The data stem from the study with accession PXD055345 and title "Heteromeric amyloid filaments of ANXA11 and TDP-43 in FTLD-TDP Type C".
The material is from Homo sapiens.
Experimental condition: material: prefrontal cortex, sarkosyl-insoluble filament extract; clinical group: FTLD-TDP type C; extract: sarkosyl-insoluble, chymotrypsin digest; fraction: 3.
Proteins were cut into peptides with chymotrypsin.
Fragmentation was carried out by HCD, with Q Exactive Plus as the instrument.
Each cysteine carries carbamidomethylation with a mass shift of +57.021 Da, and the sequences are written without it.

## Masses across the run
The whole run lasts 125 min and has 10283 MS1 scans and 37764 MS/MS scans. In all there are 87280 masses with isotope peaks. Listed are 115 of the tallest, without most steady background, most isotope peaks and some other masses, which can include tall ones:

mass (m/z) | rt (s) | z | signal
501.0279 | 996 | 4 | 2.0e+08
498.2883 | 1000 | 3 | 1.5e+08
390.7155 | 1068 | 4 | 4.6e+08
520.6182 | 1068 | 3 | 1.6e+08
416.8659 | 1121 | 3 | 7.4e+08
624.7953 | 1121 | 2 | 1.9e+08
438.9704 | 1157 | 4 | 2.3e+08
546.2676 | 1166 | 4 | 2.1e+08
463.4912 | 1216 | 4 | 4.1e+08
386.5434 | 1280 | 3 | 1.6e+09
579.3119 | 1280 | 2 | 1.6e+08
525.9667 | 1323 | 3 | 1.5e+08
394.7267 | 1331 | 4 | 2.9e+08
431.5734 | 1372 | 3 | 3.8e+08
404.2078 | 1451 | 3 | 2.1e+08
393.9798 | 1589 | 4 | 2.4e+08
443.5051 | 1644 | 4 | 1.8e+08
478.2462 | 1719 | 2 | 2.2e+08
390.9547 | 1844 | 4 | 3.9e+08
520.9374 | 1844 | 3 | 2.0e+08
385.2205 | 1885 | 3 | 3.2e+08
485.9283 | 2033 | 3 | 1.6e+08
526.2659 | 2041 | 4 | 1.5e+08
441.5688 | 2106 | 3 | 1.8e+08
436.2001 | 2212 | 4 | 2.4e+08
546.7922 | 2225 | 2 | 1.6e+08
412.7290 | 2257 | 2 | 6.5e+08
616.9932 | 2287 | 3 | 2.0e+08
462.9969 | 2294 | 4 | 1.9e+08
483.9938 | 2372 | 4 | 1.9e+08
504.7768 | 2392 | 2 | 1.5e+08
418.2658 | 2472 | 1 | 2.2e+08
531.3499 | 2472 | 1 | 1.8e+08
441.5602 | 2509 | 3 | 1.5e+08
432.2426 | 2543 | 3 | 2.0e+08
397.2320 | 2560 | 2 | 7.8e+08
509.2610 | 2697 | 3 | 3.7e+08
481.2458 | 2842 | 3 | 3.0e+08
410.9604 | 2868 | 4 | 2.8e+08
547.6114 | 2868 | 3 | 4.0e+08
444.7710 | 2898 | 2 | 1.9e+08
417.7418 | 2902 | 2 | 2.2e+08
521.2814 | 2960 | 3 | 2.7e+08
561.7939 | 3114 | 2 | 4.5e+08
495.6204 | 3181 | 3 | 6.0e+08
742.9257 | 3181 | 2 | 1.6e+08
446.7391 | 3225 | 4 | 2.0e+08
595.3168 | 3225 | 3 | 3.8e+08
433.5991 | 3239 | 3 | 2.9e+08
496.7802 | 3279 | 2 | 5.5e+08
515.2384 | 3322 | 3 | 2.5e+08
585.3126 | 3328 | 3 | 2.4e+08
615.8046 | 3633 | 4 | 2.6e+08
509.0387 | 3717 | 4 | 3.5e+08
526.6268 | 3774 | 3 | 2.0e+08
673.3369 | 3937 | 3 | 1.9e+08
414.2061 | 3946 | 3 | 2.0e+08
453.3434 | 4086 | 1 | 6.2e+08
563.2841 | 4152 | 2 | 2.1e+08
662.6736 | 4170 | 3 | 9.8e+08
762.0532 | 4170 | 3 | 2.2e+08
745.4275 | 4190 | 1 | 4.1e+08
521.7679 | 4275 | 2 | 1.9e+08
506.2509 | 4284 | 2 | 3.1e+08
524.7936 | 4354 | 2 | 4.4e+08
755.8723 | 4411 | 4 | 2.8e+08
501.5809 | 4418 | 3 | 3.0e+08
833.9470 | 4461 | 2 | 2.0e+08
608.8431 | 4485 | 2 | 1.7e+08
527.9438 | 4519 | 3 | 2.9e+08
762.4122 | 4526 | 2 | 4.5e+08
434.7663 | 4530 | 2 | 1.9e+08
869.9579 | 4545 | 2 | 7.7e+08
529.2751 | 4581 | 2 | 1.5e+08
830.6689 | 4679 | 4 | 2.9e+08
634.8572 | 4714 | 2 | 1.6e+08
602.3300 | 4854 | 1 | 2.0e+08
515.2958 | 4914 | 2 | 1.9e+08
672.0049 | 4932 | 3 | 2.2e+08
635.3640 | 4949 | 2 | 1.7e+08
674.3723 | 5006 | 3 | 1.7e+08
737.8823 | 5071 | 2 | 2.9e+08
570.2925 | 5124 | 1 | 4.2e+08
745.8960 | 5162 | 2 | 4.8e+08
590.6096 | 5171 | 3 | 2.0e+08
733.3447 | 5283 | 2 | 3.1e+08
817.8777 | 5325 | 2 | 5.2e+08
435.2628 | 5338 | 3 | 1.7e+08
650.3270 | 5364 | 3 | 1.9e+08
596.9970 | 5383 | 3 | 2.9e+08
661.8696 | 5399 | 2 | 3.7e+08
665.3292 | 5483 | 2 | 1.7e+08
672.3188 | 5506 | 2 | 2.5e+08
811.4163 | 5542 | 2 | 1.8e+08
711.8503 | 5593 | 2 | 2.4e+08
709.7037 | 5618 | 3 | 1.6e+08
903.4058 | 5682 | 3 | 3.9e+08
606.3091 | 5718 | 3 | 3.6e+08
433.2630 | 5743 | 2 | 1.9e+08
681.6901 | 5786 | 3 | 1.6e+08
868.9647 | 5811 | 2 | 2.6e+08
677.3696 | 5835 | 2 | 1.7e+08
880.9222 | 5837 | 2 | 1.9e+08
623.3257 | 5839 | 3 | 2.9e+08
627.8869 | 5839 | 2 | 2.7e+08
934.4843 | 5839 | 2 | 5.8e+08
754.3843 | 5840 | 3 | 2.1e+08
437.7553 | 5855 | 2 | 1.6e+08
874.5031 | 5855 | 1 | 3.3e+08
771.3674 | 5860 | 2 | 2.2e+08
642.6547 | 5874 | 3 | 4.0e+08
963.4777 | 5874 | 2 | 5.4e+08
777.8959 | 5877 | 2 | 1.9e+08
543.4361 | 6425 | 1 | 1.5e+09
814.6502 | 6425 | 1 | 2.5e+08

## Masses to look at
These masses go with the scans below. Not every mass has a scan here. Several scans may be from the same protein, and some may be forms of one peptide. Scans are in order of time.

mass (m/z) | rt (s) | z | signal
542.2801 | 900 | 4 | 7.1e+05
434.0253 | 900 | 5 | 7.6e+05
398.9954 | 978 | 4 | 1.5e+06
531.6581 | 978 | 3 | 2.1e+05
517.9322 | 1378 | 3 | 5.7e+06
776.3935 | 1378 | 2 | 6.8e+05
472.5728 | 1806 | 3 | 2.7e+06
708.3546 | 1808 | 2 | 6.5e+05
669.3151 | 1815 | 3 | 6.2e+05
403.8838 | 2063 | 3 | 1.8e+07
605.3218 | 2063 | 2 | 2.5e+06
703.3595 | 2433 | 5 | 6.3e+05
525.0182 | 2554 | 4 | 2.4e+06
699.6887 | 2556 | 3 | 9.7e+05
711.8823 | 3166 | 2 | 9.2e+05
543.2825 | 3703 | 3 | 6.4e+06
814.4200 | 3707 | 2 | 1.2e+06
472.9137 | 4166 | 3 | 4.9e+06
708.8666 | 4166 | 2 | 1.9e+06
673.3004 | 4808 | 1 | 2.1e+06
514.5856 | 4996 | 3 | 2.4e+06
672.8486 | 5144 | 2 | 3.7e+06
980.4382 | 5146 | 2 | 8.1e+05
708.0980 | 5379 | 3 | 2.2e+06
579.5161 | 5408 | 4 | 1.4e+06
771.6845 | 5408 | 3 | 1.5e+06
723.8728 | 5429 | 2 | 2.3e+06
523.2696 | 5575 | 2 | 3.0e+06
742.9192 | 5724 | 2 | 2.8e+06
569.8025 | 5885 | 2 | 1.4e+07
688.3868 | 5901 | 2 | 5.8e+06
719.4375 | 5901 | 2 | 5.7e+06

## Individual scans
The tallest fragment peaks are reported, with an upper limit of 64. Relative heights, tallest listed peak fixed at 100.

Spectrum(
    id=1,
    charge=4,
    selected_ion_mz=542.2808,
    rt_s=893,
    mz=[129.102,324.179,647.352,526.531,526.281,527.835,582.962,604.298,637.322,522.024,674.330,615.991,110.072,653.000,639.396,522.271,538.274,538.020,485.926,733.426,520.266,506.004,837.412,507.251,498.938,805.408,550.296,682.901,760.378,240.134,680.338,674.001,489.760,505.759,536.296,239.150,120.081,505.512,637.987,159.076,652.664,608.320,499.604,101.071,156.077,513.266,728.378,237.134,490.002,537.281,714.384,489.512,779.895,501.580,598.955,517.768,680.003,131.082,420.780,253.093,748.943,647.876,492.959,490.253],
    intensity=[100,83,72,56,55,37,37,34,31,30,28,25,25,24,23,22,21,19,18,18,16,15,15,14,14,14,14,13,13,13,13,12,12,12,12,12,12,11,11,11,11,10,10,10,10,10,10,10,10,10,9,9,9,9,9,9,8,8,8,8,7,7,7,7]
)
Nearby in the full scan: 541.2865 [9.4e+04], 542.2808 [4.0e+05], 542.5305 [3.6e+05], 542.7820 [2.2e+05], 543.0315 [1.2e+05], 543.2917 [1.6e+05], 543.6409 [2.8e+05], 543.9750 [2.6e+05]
Proposed peptides:
- KQVHDTNM[Oxidation]RAKGHPERVF - probable
From: Synaptic vesicle glycoprotein 2A (SV2A, Q7L0J3)
Peak identities:
550.30	y4
647.35	y5
324.18	y5(2+)
779.90	y13(2+)
520.27	y13(3+)
837.41	y14(2+)
604.30	y15(3+)
637.32	y16(3+)
680.00	y17(3+)
608.32	b5
760.38	b13(2+)
507.25	b13(3+)
805.41	y14-CH4SO(2+)
239.15	b2-H2O
240.13	b2-NH3
120.08	b2-H2O(2+)
526.28	prec-CH4SO(4+)
538.02	prec-NH3(4+)
101.07	immonium Q
110.07	immonium H
526.53	prec-CH4SO(4+) M+1
538.27	prec-NH3(4+) M+1
680.34	y17(3+) M+1

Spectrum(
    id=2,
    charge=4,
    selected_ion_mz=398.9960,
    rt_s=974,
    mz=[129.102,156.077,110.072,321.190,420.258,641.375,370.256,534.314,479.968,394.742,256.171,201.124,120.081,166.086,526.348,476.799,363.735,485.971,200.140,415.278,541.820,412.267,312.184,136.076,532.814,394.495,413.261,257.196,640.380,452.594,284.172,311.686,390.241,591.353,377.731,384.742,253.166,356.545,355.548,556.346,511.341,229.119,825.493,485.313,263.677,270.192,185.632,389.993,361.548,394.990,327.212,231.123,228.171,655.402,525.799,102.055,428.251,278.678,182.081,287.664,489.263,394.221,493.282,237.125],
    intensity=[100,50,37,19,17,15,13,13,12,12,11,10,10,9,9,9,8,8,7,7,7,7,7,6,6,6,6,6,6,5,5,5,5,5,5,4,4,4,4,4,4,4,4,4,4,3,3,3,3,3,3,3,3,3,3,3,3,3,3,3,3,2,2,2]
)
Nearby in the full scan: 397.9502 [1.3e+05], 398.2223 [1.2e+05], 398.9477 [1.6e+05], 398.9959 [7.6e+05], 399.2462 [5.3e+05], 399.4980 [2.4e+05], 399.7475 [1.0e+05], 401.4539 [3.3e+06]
Proposed peptides:
- IRGAKDIAKEVKKH - secure
From: Synaptic vesicle glycoprotein 2A (SV2A, Q7L0J3)
Peak identities:
156.08	y1
284.17	y2
412.27	y3
256.17	y4(2+)
640.38	y5
384.74	y6(2+)
420.26	y7(2+)
476.80	y8(2+)
534.31	y9(2+)
356.55	y9(3+)
270.19	b2
327.21	b3
526.35	b5
263.68	b5(2+)
641.38	b6
321.19	b6(2+)
377.73	b7(2+)
825.49	b8
541.82	b10(2+)
361.55	b10(3+)
591.35	b11(2+)
655.40	b12(2+)
479.97	b13(3+)
311.69	y5-H2O(2+)
525.80	y9-NH3(2+)
253.17	b2-NH3
312.18	b6-H2O(2+)
532.81	b10-H2O(2+)
394.50	prec-H2O(4+)
394.74	prec-NH3(4+)
200.14	int AK
201.12	int DI-CO
228.17	int VK
229.12	int DI
257.20	int KK
413.26	int RGAK
428.25	int AKDI
102.06	immonium E
110.07	immonium H
394.99	prec-NH3(4+) M+1

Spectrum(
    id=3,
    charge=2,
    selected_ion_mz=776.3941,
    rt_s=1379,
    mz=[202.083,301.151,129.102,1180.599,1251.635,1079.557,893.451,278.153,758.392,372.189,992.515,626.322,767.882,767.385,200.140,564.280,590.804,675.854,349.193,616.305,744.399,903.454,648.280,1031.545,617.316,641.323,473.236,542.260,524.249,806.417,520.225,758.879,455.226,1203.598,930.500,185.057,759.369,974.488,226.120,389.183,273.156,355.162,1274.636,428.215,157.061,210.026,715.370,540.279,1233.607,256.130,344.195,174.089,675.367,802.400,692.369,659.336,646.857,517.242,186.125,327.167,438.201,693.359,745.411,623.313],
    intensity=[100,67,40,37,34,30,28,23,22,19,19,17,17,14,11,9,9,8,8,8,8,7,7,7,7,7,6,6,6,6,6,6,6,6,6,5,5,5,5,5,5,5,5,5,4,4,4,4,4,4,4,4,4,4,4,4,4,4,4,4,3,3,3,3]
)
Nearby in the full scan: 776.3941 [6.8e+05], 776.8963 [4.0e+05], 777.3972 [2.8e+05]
Proposed peptides:
- SNVATSVSNKSQAKM - secure
From: Vesicular inhibitory amino acid transporter (SLC32A1, Q9H598)
Peak identities:
278.15	y2
349.19	y3
564.28	y5
692.37	y6
806.42	y7
893.45	y8
992.52	y9
1079.56	y10
540.28	y10(2+)
1180.60	y11
590.80	y11(2+)
1251.64	y12
626.32	y12(2+)
675.85	y13(2+)
202.08	b2
301.15	b3
372.19	b4
473.24	b5
659.34	b7
1203.60	b12
1274.64	b13
617.32	y12-H2O(2+)
185.06	b2-NH3
355.16	b4-NH3
455.23	b5-H2O
542.26	b6-H2O
641.32	b7-H2O
693.36	b14-NH3(2+)
174.09	a2
273.16	a3
344.20	a4
767.39	prec-H2O(2+)
767.88	prec-NH3(2+)
200.14	int AK

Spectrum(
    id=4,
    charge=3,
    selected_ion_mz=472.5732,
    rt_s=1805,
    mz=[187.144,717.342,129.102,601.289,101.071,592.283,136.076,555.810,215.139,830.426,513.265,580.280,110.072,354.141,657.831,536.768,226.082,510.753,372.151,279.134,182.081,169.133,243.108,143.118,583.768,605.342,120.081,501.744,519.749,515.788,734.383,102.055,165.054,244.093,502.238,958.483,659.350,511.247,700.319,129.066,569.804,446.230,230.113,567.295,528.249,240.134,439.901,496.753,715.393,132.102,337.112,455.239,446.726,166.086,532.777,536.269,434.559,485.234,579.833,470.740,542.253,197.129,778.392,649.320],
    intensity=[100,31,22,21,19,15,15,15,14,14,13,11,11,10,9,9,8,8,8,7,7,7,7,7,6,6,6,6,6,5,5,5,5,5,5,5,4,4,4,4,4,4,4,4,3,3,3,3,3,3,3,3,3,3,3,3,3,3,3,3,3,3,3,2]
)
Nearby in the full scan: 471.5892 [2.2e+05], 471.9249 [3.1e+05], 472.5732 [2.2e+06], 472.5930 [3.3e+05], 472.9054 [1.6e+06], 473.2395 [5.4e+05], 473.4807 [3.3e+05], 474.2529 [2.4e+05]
Proposed peptides:
- TLENQIHRGGQY - secure
From: Synaptic vesicle glycoprotein 2A (SV2A, Q7L0J3)
Peak identities:
182.08	y1
580.28	y5
717.34	y6
830.43	y7
958.48	y8
536.77	y9(2+)
601.29	y10(2+)
657.83	y11(2+)
215.14	b2
700.32	y6-NH3
528.25	y9-NH3(2+)
592.28	y10-H2O(2+)
649.32	y11-NH3(2+)
197.13	b2-H2O
187.14	a2
226.08	int EN-H2O
243.11	int NQ
244.09	int EN
354.14	int ENQ-H2O
372.15	int ENQ
485.23	int LENQ
101.07	immonium Q
102.06	immonium E
110.07	immonium H
136.08	immonium Y

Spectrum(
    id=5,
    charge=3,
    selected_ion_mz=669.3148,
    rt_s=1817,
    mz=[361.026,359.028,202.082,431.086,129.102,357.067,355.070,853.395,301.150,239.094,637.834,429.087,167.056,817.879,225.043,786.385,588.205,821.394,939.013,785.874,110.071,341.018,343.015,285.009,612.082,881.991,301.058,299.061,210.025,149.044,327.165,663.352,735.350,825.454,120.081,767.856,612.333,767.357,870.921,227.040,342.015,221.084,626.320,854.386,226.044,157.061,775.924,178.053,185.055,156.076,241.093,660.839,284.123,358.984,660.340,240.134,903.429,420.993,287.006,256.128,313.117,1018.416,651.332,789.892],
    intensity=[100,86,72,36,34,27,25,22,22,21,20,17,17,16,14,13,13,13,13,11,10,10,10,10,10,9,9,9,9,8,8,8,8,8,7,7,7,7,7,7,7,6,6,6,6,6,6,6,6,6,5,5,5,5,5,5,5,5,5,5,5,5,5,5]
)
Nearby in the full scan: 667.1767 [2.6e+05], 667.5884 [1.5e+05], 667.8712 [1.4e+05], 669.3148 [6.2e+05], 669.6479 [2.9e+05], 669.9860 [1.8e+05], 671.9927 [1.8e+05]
Against scan 3, the neutral mass is about 454.15 Da heavier. Recurring here: scan 3's b2 and b3. Moved by the same mass, divided by the ion's charge: that scan's y10(2+) to 767.36 (y14(2+) here), y11(2+) to 817.88 (y15(2+) here), y12(2+) to 853.40 (y16(2+) here).
Proposed peptides:
- SNVATSVSNKSQAKM[Oxidation]SGM[Oxidation]F - probable
From: Vesicular inhibitory amino acid transporter (SLC32A1, Q9H598)
Peak identities:
313.12	y2
767.36	y14(2+)
817.88	y15(2+)
853.40	y16(2+)
202.08	b2
301.15	b3
735.35	y14-CH4SO(2+)
785.87	y15-CH4SO(2+)
821.39	y16-CH4SO(2+)
185.06	b2-NH3
284.12	b3-NH3
120.08	immonium F
767.86	y14(2+) M+1

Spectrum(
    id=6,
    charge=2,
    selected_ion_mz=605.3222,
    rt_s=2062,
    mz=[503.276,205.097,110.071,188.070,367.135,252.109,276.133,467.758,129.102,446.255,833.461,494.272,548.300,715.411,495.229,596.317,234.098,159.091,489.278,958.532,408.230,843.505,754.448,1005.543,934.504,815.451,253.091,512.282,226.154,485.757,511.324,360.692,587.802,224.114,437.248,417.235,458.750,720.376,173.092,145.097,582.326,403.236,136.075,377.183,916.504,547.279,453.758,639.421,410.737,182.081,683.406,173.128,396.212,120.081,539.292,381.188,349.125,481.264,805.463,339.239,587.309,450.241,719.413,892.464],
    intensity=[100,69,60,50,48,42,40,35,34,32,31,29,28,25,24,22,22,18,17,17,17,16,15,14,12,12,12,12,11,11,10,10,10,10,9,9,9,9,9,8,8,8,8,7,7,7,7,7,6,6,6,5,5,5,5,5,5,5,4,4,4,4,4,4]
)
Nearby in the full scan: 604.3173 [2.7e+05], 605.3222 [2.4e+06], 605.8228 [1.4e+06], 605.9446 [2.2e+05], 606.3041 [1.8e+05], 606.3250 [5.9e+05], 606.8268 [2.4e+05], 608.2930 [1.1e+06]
Proposed peptides:
- GGHDKPKITAW - secure
From: Vesicular inhibitory amino acid transporter (SLC32A1, Q9H598)
Peak identities:
205.10	y1
276.13	y2
377.18	y3
715.41	y6
843.51	y7
958.53	y8
548.30	y9(2+)
252.11	b3
367.14	b4
495.23	b5
720.38	b7
360.69	b7(2+)
833.46	b8
417.24	b8(2+)
934.50	b9
467.76	b9(2+)
1005.54	b10
503.28	b10(2+)
539.29	y9-H2O(2+)
234.10	b3-H2O
349.13	b4-H2O
815.45	b8-H2O
408.23	b8-H2O(2+)
916.50	b9-H2O
458.75	b9-H2O(2+)
494.27	b10-H2O(2+)
224.11	a3
805.46	a8
596.32	prec-H2O(2+)
145.10	int TA-CO
173.09	int TA
226.15	int KP
253.09	int HD
339.24	int PKI
381.19	int HDK
511.32	int PKITA
110.07	immonium H
159.09	immonium W

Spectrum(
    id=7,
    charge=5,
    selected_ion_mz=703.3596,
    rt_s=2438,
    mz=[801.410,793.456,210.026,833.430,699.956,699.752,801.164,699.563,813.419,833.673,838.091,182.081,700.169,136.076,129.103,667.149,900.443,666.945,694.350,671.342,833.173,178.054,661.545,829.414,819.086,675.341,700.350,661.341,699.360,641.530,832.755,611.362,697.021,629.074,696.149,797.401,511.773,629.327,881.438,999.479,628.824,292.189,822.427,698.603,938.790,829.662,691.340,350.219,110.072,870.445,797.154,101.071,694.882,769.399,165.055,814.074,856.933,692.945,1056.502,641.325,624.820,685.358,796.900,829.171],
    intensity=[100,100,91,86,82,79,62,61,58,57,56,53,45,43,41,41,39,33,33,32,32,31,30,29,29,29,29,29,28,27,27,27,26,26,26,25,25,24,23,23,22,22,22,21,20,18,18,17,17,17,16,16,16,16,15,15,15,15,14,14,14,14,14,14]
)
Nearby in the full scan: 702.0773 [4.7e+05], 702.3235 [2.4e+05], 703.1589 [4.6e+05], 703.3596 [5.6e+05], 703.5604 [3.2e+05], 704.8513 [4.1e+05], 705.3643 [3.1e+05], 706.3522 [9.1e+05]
Proposed peptides:
- AGVRGGLSDGEGPPGGRGEAQRRKEREELAQQY picked at isotope +2 - uncertain
From: Synaptic vesicle glycoprotein 2A (SV2A, Q7L0J3), if the peptide is right
Peak identities:
182.08	y1
819.09	y21(3+)
838.09	y22(3+)
611.36	b7
813.42	b9
870.45	b10
999.48	b11
1056.50	b12
101.07	a2
699.36	prec-H2O(5+)
136.08	immonium Y
699.56	prec-H2O(5+) M+1

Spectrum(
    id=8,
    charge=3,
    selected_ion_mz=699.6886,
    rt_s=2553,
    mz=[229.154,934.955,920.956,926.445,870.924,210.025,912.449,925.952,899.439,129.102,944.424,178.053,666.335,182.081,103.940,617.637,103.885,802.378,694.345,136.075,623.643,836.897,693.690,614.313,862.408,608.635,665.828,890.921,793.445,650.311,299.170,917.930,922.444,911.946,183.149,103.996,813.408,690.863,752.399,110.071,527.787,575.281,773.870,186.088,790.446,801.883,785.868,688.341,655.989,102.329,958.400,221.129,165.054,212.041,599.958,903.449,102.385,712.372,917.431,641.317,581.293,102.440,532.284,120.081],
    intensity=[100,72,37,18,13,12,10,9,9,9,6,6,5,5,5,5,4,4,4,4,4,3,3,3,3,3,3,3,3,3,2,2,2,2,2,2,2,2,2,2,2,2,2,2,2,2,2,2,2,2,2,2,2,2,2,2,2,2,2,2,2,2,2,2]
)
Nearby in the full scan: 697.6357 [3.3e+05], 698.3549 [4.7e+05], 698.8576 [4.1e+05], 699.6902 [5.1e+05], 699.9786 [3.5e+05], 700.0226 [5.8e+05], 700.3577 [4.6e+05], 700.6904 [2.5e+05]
Proposed peptides:
- QGIPRAESGGKGERMADGAPL - probable
From: Synaptic vesicle glycoprotein 2A (SV2A, Q7L0J3)
Peak identities:
229.15	y2
186.09	b2
299.17	b3
752.40	b7
712.37	b14(2+)
813.41	b16(2+)
870.92	b17(2+)
899.44	b18(2+)
934.96	b19(2+)
532.28	b11-H2O(2+)
862.41	b17-NH3(2+)
890.92	b18-NH3(2+)
925.95	b19-H2O(2+)
926.45	b19-NH3(2+)
693.69	prec-H2O(3+)

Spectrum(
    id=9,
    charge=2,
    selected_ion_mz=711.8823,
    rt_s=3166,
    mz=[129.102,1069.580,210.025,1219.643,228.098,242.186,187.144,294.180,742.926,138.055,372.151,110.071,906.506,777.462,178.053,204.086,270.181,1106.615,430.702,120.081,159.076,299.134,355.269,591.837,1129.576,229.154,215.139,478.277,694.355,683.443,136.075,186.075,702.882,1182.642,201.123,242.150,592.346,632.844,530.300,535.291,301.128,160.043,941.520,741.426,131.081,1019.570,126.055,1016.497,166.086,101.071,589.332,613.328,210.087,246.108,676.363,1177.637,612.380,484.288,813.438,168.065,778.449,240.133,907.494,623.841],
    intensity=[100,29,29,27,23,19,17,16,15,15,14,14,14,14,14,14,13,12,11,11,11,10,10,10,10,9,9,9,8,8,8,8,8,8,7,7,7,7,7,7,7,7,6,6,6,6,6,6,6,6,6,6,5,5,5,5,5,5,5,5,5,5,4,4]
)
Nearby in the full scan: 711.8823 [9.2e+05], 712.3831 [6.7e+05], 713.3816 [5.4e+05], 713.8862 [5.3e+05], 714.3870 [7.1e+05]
Proposed peptides:
- ASSASLEGKGQLKF - secure
From: EARP and GARP complex-interacting protein 1 (EIPR1, Q53HC9)
Peak identities:
166.09	y1
294.18	y2
592.35	y5
777.46	y7
906.51	y8
1019.57	y9
1106.62	y10
1177.64	y11
589.33	y11(2+)
632.84	y12(2+)
676.36	y13(2+)
159.08	b2
246.11	b3
1016.50	b11
1129.58	b12
623.84	y12-H2O(2+)
228.10	b3-H2O
299.13	b4-H2O
131.08	a2
702.88	prec-H2O(2+)
101.07	immonium Q
120.08	immonium F

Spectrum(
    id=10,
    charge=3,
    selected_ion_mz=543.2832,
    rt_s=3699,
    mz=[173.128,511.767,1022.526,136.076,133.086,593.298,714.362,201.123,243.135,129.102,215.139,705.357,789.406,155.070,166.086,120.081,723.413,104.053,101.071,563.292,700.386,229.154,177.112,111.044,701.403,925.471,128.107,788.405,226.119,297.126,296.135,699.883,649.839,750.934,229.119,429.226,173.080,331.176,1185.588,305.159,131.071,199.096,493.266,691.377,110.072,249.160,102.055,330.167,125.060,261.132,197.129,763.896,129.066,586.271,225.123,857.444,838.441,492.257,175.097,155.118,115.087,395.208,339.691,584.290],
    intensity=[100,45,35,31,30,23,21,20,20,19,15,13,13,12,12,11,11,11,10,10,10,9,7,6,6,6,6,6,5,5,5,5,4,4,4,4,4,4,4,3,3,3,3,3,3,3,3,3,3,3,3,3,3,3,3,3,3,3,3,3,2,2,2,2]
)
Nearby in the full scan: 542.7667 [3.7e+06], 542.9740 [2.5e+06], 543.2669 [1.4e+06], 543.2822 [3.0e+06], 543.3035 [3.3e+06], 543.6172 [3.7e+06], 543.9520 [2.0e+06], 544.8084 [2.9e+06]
Proposed peptides:
- TVELYPSDKRTTAF - secure
From: Synaptic vesicle glycoprotein 2A (SV2A, Q7L0J3)
Peak identities:
166.09	y1
723.41	y6
838.44	y7
925.47	y8
1022.53	y9
511.77	y9(2+)
1185.59	y10
593.30	y10(2+)
649.84	y11(2+)
714.36	y12(2+)
763.90	y13(2+)
201.12	b2
330.17	b3
584.29	y10-H2O(2+)
705.36	y12-H2O(2+)
173.13	a2
215.14	int EL-CO
225.12	int EL-H2O
229.12	int VE
243.14	int EL
102.06	immonium E
120.08	immonium F
136.08	immonium Y

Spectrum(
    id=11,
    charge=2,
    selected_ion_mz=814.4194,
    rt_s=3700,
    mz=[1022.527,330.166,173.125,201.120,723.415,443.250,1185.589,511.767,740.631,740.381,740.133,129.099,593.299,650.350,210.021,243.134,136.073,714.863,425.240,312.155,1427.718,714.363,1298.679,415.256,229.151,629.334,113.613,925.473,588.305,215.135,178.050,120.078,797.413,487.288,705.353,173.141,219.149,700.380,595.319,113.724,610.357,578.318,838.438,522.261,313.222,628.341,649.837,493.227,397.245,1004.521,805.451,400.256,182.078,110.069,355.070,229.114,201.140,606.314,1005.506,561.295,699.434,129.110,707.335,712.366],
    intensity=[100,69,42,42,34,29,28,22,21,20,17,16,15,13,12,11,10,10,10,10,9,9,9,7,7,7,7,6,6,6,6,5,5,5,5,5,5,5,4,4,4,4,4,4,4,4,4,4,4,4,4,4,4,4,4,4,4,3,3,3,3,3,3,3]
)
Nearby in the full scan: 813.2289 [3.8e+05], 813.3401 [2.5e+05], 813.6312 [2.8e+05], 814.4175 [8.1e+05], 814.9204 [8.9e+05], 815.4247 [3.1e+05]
Same neutral mass as scan 10, in a different charge state and at about the same time. The peaks in common include that scan's y7, y8, y9, y9(2+), y10, y10(2+), y11(2+) and y12(2+).
Proposed peptides:
- TVELYPSDKRTTAF - secure
From: Synaptic vesicle glycoprotein 2A (SV2A, Q7L0J3)
Peak identities:
595.32	y5
723.42	y6
838.44	y7
925.47	y8
1022.53	y9
511.77	y9(2+)
1185.59	y10
593.30	y10(2+)
1298.68	y11
649.84	y11(2+)
1427.72	y12
714.36	y12(2+)
330.17	b3
443.25	b4
606.31	b5
1004.52	y9-H2O
1005.51	y9-NH3
705.35	y12-H2O(2+)
312.16	b3-H2O
425.24	b4-H2O
588.31	b5-H2O
415.26	a4
578.32	a5
243.13	int EL
714.86	y12(2+) M+1

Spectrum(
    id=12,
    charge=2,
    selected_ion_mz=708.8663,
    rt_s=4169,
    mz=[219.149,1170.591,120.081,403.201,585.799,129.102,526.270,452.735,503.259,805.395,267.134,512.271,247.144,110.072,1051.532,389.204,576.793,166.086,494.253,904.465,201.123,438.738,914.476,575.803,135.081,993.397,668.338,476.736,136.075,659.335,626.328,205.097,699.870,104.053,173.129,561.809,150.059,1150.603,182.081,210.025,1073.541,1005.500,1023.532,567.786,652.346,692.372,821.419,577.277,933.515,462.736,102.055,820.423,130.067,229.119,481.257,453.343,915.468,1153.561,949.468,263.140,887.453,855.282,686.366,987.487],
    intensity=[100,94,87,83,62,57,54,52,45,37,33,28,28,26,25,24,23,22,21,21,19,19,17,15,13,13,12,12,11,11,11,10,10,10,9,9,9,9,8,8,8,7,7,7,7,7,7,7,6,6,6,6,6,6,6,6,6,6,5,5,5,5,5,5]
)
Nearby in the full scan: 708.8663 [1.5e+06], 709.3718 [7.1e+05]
Proposed peptides:
- VFPGERVEHVTF - secure
From: Synaptic vesicle glycoprotein 2A (SV2A, Q7L0J3)
Peak identities:
166.09	y1
267.13	y2
503.26	y4
1073.54	y9
1170.59	y10
585.80	y10(2+)
659.34	y11(2+)
247.14	b2
686.37	b6
914.48	b8
1051.53	b9
526.27	b9(2+)
1150.60	b10
575.80	b10(2+)
626.33	b11(2+)
1153.56	y10-NH3
576.79	y10-H2O(2+)
219.15	a2
1023.53	a9
699.87	prec-H2O(2+)
173.13	int VT-CO
201.12	int VT
229.12	int VE
668.34	int PGERVE
102.06	immonium E
110.07	immonium H
120.08	immonium F

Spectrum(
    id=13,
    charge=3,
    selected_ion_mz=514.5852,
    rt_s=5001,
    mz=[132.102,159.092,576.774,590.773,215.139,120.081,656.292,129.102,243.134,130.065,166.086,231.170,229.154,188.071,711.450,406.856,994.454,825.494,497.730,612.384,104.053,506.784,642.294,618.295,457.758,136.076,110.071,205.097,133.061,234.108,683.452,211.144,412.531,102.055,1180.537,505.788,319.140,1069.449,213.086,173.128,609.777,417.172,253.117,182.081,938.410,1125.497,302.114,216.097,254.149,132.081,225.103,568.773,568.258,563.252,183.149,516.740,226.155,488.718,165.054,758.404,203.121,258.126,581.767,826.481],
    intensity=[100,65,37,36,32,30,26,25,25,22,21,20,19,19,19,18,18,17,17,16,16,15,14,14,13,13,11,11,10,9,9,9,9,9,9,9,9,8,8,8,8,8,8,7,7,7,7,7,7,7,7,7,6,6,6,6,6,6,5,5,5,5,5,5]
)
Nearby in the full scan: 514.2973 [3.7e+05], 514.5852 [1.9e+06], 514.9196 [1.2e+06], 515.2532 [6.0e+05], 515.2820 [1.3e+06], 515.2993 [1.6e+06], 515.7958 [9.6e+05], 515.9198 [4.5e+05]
Proposed peptides:
- LENGKHDEAWMVL - probable
From: Synaptic vesicle glycoprotein 2A (SV2A, Q7L0J3)
Peak identities:
132.10	y1
231.17	y2
243.13	b2
994.45	b9
497.73	b9(2+)
1180.54	b10
590.77	b10(2+)
656.29	b11(2+)
581.77	b10-H2O(2+)
215.14	a2
102.06	immonium E
104.05	immonium M
110.07	immonium H
159.09	immonium W

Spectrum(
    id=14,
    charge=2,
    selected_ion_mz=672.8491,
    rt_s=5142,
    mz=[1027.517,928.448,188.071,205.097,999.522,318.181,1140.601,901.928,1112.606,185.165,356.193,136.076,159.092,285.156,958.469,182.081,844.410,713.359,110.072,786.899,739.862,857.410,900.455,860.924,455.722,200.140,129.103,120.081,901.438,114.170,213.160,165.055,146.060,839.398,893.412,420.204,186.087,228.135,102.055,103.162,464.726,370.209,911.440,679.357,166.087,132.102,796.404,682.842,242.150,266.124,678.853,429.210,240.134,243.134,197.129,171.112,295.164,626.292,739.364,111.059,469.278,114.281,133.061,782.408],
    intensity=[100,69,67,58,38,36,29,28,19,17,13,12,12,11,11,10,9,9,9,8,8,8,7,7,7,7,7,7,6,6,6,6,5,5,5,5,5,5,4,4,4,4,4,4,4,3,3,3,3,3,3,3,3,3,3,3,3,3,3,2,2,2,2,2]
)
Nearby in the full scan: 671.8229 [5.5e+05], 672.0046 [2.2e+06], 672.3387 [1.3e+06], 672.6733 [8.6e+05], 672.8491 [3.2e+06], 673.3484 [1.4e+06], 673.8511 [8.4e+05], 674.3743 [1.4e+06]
Proposed peptides:
- NLVRDDGSAVIW - secure
From: Coactosin-like protein (COTL1, Q14019)
Peak identities:
205.10	y1
318.18	y2
228.14	b2
713.36	b6
857.41	b8
429.21	b8(2+)
928.45	b9
464.73	b9(2+)
1027.52	b10
1140.60	b11
839.40	b8-H2O
420.20	b8-H2O(2+)
455.72	b9-H2O(2+)
200.14	a2
900.46	a9
999.52	a10
1112.61	a11
171.11	int AV
185.17	int LV-CO
213.16	int LV
159.09	immonium W

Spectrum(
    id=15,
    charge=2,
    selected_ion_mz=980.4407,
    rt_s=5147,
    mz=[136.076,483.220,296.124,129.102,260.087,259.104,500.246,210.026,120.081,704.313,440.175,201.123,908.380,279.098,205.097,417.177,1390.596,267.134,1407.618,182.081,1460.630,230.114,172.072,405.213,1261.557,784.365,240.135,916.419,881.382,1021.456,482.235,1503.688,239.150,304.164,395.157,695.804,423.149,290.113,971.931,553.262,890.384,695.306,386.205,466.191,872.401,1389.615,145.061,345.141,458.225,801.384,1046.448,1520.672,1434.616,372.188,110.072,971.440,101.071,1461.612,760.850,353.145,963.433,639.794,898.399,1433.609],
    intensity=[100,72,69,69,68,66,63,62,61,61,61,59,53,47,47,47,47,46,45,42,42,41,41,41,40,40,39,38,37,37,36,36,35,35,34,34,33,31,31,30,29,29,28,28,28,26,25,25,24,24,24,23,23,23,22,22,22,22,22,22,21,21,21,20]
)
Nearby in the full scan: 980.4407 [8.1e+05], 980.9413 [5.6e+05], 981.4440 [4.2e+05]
Proposed peptides:
- QKENPGFDFSGAEISGNY - secure
From: NudC domain-containing protein 2 (NUDCD2, Q8WVJ2)
Peak identities:
182.08	y1
296.12	y2
353.15	y3
440.18	y4
553.26	y5
1460.63	y14
386.21	b3
500.25	b4
801.38	b7
916.42	b8
639.79	b12(2+)
1407.62	b13
704.31	b13(2+)
760.85	b14(2+)
279.10	y2-NH3
423.15	y4-NH3
239.15	b2-H2O
240.14	b2-NH3
482.24	b4-H2O
483.22	b4-NH3
784.37	b7-NH3
898.40	b8-H2O
1046.45	b9-NH3
1261.56	b12-NH3
1389.62	b13-H2O
1390.60	b13-NH3
695.31	b13-H2O(2+)
695.80	b13-NH3(2+)
1503.69	b14-NH3
881.38	b17-NH3(2+)
101.07	a1
971.44	prec-H2O(2+)
971.93	prec-NH3(2+)
145.06	int SG
172.07	int GN
201.12	int IS
205.10	int GF
259.10	int SGN
345.14	int SGAE
372.19	int KEN
417.18	int PGFD
120.08	immonium F
136.08	immonium Y

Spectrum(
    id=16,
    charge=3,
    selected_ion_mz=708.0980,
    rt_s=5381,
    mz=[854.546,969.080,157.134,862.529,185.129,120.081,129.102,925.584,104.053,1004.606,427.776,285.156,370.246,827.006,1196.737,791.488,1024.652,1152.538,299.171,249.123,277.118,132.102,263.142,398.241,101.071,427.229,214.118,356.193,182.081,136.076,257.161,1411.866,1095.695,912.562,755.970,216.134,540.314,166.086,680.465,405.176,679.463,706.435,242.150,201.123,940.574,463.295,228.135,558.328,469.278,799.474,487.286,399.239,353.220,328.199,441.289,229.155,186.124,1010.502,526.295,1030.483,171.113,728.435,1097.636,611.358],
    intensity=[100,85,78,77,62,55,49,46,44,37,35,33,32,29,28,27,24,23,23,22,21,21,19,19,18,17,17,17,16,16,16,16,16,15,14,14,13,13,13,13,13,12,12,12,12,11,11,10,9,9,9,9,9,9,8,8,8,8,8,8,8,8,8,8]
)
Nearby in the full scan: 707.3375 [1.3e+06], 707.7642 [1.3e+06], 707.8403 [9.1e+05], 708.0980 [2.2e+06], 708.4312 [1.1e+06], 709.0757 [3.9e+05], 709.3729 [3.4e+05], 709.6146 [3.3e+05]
Proposed peptides: no reliable match

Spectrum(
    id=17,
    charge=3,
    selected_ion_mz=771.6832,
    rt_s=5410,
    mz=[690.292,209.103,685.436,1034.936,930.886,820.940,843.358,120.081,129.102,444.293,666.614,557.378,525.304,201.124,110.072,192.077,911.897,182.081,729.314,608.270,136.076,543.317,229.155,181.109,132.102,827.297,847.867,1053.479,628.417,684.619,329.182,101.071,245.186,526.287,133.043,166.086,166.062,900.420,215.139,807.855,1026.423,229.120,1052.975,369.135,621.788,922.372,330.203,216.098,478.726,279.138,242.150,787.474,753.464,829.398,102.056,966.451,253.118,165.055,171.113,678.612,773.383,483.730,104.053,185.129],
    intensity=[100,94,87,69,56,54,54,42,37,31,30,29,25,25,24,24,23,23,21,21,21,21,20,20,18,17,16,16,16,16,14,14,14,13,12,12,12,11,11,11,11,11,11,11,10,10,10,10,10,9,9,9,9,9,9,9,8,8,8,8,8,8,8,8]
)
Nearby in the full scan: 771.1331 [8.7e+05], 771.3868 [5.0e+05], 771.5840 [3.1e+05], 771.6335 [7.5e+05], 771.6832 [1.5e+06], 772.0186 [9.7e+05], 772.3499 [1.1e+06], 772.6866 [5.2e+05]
Proposed peptides:
- AHCDDLDFEHRQGLQMDIL - probable
From: Vesicular inhibitory amino acid transporter (SLC32A1, Q9H598)
Peak identities:
132.10	y1
245.19	y2
1052.98	y17(2+)
209.10	b2
369.14	b3
827.30	b7
847.87	b14(2+)
911.90	b15(2+)
1034.94	b17(2+)
1026.42	b17-NH3(2+)
181.11	a2
101.07	immonium Q
102.06	immonium E
104.05	immonium M
110.07	immonium H
120.08	immonium F
133.04	immonium C(cam)
1053.48	y17(2+) M+1

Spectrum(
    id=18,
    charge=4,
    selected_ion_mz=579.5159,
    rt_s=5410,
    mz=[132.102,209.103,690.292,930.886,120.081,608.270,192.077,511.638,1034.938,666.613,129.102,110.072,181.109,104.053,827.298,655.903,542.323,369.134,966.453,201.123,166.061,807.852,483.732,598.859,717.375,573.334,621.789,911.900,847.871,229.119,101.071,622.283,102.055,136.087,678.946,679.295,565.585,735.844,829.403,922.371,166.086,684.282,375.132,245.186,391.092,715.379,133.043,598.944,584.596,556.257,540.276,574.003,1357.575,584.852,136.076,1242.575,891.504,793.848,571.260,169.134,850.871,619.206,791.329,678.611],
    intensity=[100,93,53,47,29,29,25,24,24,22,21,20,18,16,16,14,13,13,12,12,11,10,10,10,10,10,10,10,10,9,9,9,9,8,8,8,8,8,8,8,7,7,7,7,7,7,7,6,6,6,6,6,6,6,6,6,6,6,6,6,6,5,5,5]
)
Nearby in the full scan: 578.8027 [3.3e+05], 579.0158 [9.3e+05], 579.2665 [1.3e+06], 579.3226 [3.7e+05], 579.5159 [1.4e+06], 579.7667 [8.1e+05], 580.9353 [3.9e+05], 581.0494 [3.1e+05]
Proposed peptides:
- AHCDDLDFEHRQGLQMDIL picked at isotope +2 - probable
From: Vesicular inhibitory amino acid transporter (SLC32A1, Q9H598)
Peak identities:
132.10	y1
245.19	y2
209.10	b2
369.13	b3
827.30	b7
791.33	b13(2+)
847.87	b14(2+)
565.59	b14(3+)
911.90	b15(2+)
608.27	b15(3+)
1034.94	b17(2+)
690.29	b17(3+)
181.11	a2
201.12	int DL-CO
229.12	int DL
375.13	int QMD
391.09	int CDD
101.07	immonium Q
102.06	immonium E
104.05	immonium M
110.07	immonium H
120.08	immonium F
133.04	immonium C(cam)

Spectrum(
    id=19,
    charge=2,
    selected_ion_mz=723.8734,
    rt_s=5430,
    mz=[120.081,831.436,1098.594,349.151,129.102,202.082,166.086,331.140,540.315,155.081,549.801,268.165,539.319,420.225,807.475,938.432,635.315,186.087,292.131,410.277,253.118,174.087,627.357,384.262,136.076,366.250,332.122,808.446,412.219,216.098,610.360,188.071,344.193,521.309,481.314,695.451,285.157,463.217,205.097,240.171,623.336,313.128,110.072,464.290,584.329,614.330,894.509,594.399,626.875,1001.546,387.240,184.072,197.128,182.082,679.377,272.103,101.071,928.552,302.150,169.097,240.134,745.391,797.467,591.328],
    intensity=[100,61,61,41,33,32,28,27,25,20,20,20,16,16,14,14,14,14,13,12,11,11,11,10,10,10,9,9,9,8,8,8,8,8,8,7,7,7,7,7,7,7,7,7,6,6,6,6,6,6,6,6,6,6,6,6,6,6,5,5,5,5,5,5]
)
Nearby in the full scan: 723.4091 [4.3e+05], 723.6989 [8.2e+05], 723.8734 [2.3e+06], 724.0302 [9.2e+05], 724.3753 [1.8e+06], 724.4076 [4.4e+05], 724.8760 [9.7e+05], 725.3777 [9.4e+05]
Proposed peptides:
- NSFPGLPVSQKSW - secure
From: Vesicular inhibitory amino acid transporter (SLC32A1, Q9H598)
Peak identities:
205.10	y1
292.13	y2
420.23	y3
635.32	y5
831.44	y7
1001.55	y9
1098.59	y10
549.80	y10(2+)
623.34	y11(2+)
202.08	b2
349.15	b3
614.33	y11-H2O(2+)
184.07	b2-H2O
331.14	b3-H2O
332.12	b3-NH3
174.09	a2
155.08	int PG
197.13	int PV
216.10	int SQ
268.17	int PGL
302.15	int FPG
344.19	int SQK
412.22	int PVSQ
464.29	int PGLPV
540.32	int PVSQK
101.07	immonium Q
120.08	immonium F

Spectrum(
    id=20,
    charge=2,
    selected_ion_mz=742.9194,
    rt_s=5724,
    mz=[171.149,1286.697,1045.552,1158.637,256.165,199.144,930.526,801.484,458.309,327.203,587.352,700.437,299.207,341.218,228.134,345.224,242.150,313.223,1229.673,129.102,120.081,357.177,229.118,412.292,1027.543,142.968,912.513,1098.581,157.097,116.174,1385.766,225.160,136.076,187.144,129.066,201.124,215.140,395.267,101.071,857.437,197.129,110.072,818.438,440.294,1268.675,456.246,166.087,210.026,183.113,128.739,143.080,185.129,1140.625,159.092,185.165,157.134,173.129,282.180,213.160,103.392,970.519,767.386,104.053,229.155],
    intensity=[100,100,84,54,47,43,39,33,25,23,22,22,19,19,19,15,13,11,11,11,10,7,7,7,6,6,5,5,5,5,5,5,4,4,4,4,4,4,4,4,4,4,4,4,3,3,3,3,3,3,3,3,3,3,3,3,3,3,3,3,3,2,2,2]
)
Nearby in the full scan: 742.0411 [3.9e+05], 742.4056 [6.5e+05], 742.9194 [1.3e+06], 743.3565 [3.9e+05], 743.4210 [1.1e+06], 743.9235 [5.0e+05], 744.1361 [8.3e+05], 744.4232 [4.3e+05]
Proposed peptides:
- VVGALDETLELRGL - secure
From: Disco-interacting protein 2 homolog B (DIP2B, Q9P265)
Peak identities:
345.22	y3
458.31	y4
587.35	y5
700.44	y6
801.48	y7
930.53	y8
1045.55	y9
1158.64	y10
1229.67	y11
1286.70	y12
1385.77	y13
199.14	b2
256.17	b3
327.20	b4
1140.63	b11
912.51	y8-H2O
1268.68	y12-H2O
767.39	b8-H2O
171.15	a2
299.21	a4
101.07	int GA-CO
129.07	int GA
129.10	int VG-CO
157.10	int VG
157.13	int AL-CO
185.13	int AL
187.14	int TL-CO
197.13	int TL-H2O
201.12	int LD-CO
215.14	int TL
228.13	int VGA
229.12	int LD
242.15	int GAL
341.22	int VGAL
357.18	int GALD

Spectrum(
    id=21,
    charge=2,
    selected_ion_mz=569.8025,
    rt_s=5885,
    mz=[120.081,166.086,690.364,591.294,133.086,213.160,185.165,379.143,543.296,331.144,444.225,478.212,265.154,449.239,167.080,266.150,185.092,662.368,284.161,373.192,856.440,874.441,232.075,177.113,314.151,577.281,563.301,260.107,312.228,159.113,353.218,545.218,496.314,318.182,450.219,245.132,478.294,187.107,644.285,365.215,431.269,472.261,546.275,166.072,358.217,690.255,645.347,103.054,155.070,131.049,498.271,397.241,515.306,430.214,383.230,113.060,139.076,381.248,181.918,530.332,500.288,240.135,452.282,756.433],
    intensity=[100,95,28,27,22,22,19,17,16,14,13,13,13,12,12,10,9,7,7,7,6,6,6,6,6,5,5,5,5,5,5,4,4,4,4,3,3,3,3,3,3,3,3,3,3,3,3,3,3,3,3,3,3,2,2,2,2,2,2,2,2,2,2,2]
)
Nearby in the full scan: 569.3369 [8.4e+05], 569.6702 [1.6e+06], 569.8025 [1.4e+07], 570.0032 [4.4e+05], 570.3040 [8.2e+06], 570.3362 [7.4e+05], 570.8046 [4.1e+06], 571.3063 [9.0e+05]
Proposed peptides:
- VLVCAFPSVF - secure
From: Synaptic vesicle glycoprotein 2A (SV2A, Q7L0J3)
Peak identities:
166.09	y1
265.15	y2
449.24	y4
213.16	b2
312.23	b3
472.26	b4
543.30	b5
690.36	b6
874.44	b8
856.44	b8-H2O
185.17	a2
662.37	a6
159.11	int SV-CO
167.08	int PS-H2O
185.09	int PS
187.11	int SV
232.08	int CA
260.11	int VC
266.15	int PSV-H2O
284.16	int PSV
331.14	int VCA
373.19	int LVC
379.14	int CAF
444.23	int LVCA
478.21	int VCAF
120.08	immonium F

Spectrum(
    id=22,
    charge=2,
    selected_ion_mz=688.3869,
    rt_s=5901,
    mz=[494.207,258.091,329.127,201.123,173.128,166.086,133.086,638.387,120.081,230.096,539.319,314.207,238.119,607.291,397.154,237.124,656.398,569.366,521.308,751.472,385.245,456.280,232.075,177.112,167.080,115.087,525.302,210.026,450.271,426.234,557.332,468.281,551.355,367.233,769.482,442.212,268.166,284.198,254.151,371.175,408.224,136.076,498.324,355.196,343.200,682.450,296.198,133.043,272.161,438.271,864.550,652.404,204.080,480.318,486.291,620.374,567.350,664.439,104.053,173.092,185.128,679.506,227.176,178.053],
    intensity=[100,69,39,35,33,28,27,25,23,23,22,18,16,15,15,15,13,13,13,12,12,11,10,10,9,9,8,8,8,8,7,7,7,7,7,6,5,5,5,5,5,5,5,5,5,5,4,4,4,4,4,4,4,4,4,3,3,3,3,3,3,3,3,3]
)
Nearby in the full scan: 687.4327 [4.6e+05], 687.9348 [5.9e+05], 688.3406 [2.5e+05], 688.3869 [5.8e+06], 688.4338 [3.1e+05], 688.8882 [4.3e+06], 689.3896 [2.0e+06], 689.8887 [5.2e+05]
Proposed peptides:
- SIIATAVLLPCAF - secure
From: Vesicular inhibitory amino acid transporter (SLC32A1, Q9H598)
Peak identities:
166.09	y1
237.12	y2
397.15	y3
494.21	y4
607.29	y5
201.12	b2
314.21	b3
385.25	b4
486.29	b5
557.33	b6
656.40	b7
769.48	b8
296.20	b3-H2O
367.23	b4-H2O
468.28	b5-H2O
539.32	b6-H2O
638.39	b7-H2O
751.47	b8-H2O
864.55	b9-H2O
173.13	a2
173.09	int AT
185.13	int IA
204.08	int CA-CO
227.18	int II
230.10	int PC-CO
232.08	int CA
254.15	int TAV-H2O
258.09	int PC
272.16	int TAV
284.20	int AVL
329.13	int PCA
343.20	int ATAV
371.18	int LPC
442.21	int LPCA
120.08	immonium F
133.04	immonium C(cam)

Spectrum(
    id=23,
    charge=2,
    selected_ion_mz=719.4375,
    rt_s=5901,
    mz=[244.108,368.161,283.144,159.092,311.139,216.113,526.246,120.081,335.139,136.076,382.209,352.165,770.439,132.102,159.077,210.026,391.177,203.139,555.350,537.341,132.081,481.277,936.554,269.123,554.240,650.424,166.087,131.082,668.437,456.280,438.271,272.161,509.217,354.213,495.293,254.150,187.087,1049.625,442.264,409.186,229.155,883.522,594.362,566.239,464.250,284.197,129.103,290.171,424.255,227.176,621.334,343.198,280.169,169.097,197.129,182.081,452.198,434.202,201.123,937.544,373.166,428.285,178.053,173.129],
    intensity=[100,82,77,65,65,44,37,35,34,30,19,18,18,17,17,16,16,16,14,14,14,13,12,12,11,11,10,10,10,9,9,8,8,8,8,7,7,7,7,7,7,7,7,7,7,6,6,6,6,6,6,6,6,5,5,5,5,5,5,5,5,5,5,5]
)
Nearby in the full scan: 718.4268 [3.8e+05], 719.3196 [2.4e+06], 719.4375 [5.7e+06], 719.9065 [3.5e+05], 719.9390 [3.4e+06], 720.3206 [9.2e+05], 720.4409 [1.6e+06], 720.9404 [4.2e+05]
Proposed peptides:
- LGTLAVLPGNIVSAL - secure
From: Synaptic vesicle glycoprotein 2A (SV2A, Q7L0J3) (or a close relative)
Peak identities:
132.10	y1
203.14	y2
290.17	y3
770.44	y8
883.52	y9
272.16	b3
456.28	b5
555.35	b6
668.44	b7
936.55	b10
1049.63	b11
254.15	b3-H2O
438.27	b5-H2O
537.34	b6-H2O
650.42	b7-H2O
428.29	a5

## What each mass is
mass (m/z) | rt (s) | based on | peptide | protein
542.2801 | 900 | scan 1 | KQVHDTNM[Oxidation]RAKGHPERVF | SV2A
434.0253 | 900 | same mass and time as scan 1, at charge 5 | KQVHDTNM[Oxidation]RAKGHPERVF | SV2A
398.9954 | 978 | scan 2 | IRGAKDIAKEVKKH | SV2A
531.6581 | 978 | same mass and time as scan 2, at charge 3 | IRGAKDIAKEVKKH | SV2A
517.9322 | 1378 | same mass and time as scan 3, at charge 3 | SNVATSVSNKSQAKM | SLC32A1
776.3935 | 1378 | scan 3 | SNVATSVSNKSQAKM | SLC32A1
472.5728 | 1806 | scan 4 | TLENQIHRGGQY | SV2A
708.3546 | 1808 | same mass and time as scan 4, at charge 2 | TLENQIHRGGQY | SV2A
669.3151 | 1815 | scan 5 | SNVATSVSNKSQAKM[Oxidation]SGM[Oxidation]F | SLC32A1
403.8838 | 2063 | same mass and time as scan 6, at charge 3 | GGHDKPKITAW | SLC32A1
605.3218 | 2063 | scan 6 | GGHDKPKITAW | SLC32A1
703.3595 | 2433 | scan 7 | AGVRGGLSDGEGPPGGRGEAQRRKEREELAQQY picked at isotope +2 (uncertain) | SV2A, if the peptide is right
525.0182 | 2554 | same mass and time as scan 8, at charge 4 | QGIPRAESGGKGERMADGAPL | SV2A
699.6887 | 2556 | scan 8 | QGIPRAESGGKGERMADGAPL | SV2A
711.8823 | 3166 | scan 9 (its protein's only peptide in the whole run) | ASSASLEGKGQLKF | EIPR1 (rests on one peptide)
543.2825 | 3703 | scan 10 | TVELYPSDKRTTAF | SV2A
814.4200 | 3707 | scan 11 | TVELYPSDKRTTAF | SV2A
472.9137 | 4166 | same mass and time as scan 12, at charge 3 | VFPGERVEHVTF | SV2A
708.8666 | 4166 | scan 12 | VFPGERVEHVTF | SV2A
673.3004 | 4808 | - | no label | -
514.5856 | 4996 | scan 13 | LENGKHDEAWMVL | SV2A
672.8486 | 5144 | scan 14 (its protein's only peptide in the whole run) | NLVRDDGSAVIW | COTL1 (rests on one peptide)
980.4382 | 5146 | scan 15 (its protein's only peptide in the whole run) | QKENPGFDFSGAEISGNY | NUDCD2 (rests on one peptide)
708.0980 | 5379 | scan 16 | no label | -
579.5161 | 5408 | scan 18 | AHCDDLDFEHRQGLQMDIL picked at isotope +2 | SLC32A1
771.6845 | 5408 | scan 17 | AHCDDLDFEHRQGLQMDIL | SLC32A1
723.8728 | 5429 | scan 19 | NSFPGLPVSQKSW | SLC32A1
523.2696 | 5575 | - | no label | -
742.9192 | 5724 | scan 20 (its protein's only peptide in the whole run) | VVGALDETLELRGL | DIP2B (rests on one peptide)
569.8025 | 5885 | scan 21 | VLVCAFPSVF | SV2A
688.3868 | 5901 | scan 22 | SIIATAVLLPCAF | SLC32A1
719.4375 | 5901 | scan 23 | LGTLAVLPGNIVSAL | SV2A (or a close relative)

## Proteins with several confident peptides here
- Scans 1, 2, 4, 8, 10, 11, 12, 13, 21 and 23: 9 peptides of Synaptic vesicle glycoprotein 2A (SV2A, Q7L0J3). These scans cover residues 12-25, 99-119, 337-346, 362-392, 486-497, 500-511, 603-617 and 673-686 of its 742 residues. 1 of the peptides could also come from a close relative. Scan 7 may belong here too.
- Scans 3, 5, 6, 17, 18, 19 and 22: 6 peptides of Vesicular inhibitory amino acid transporter (SLC32A1, Q9H598). These scans cover residues 10-28, 45-63, 109-119 and 231-256 of its 525 residues.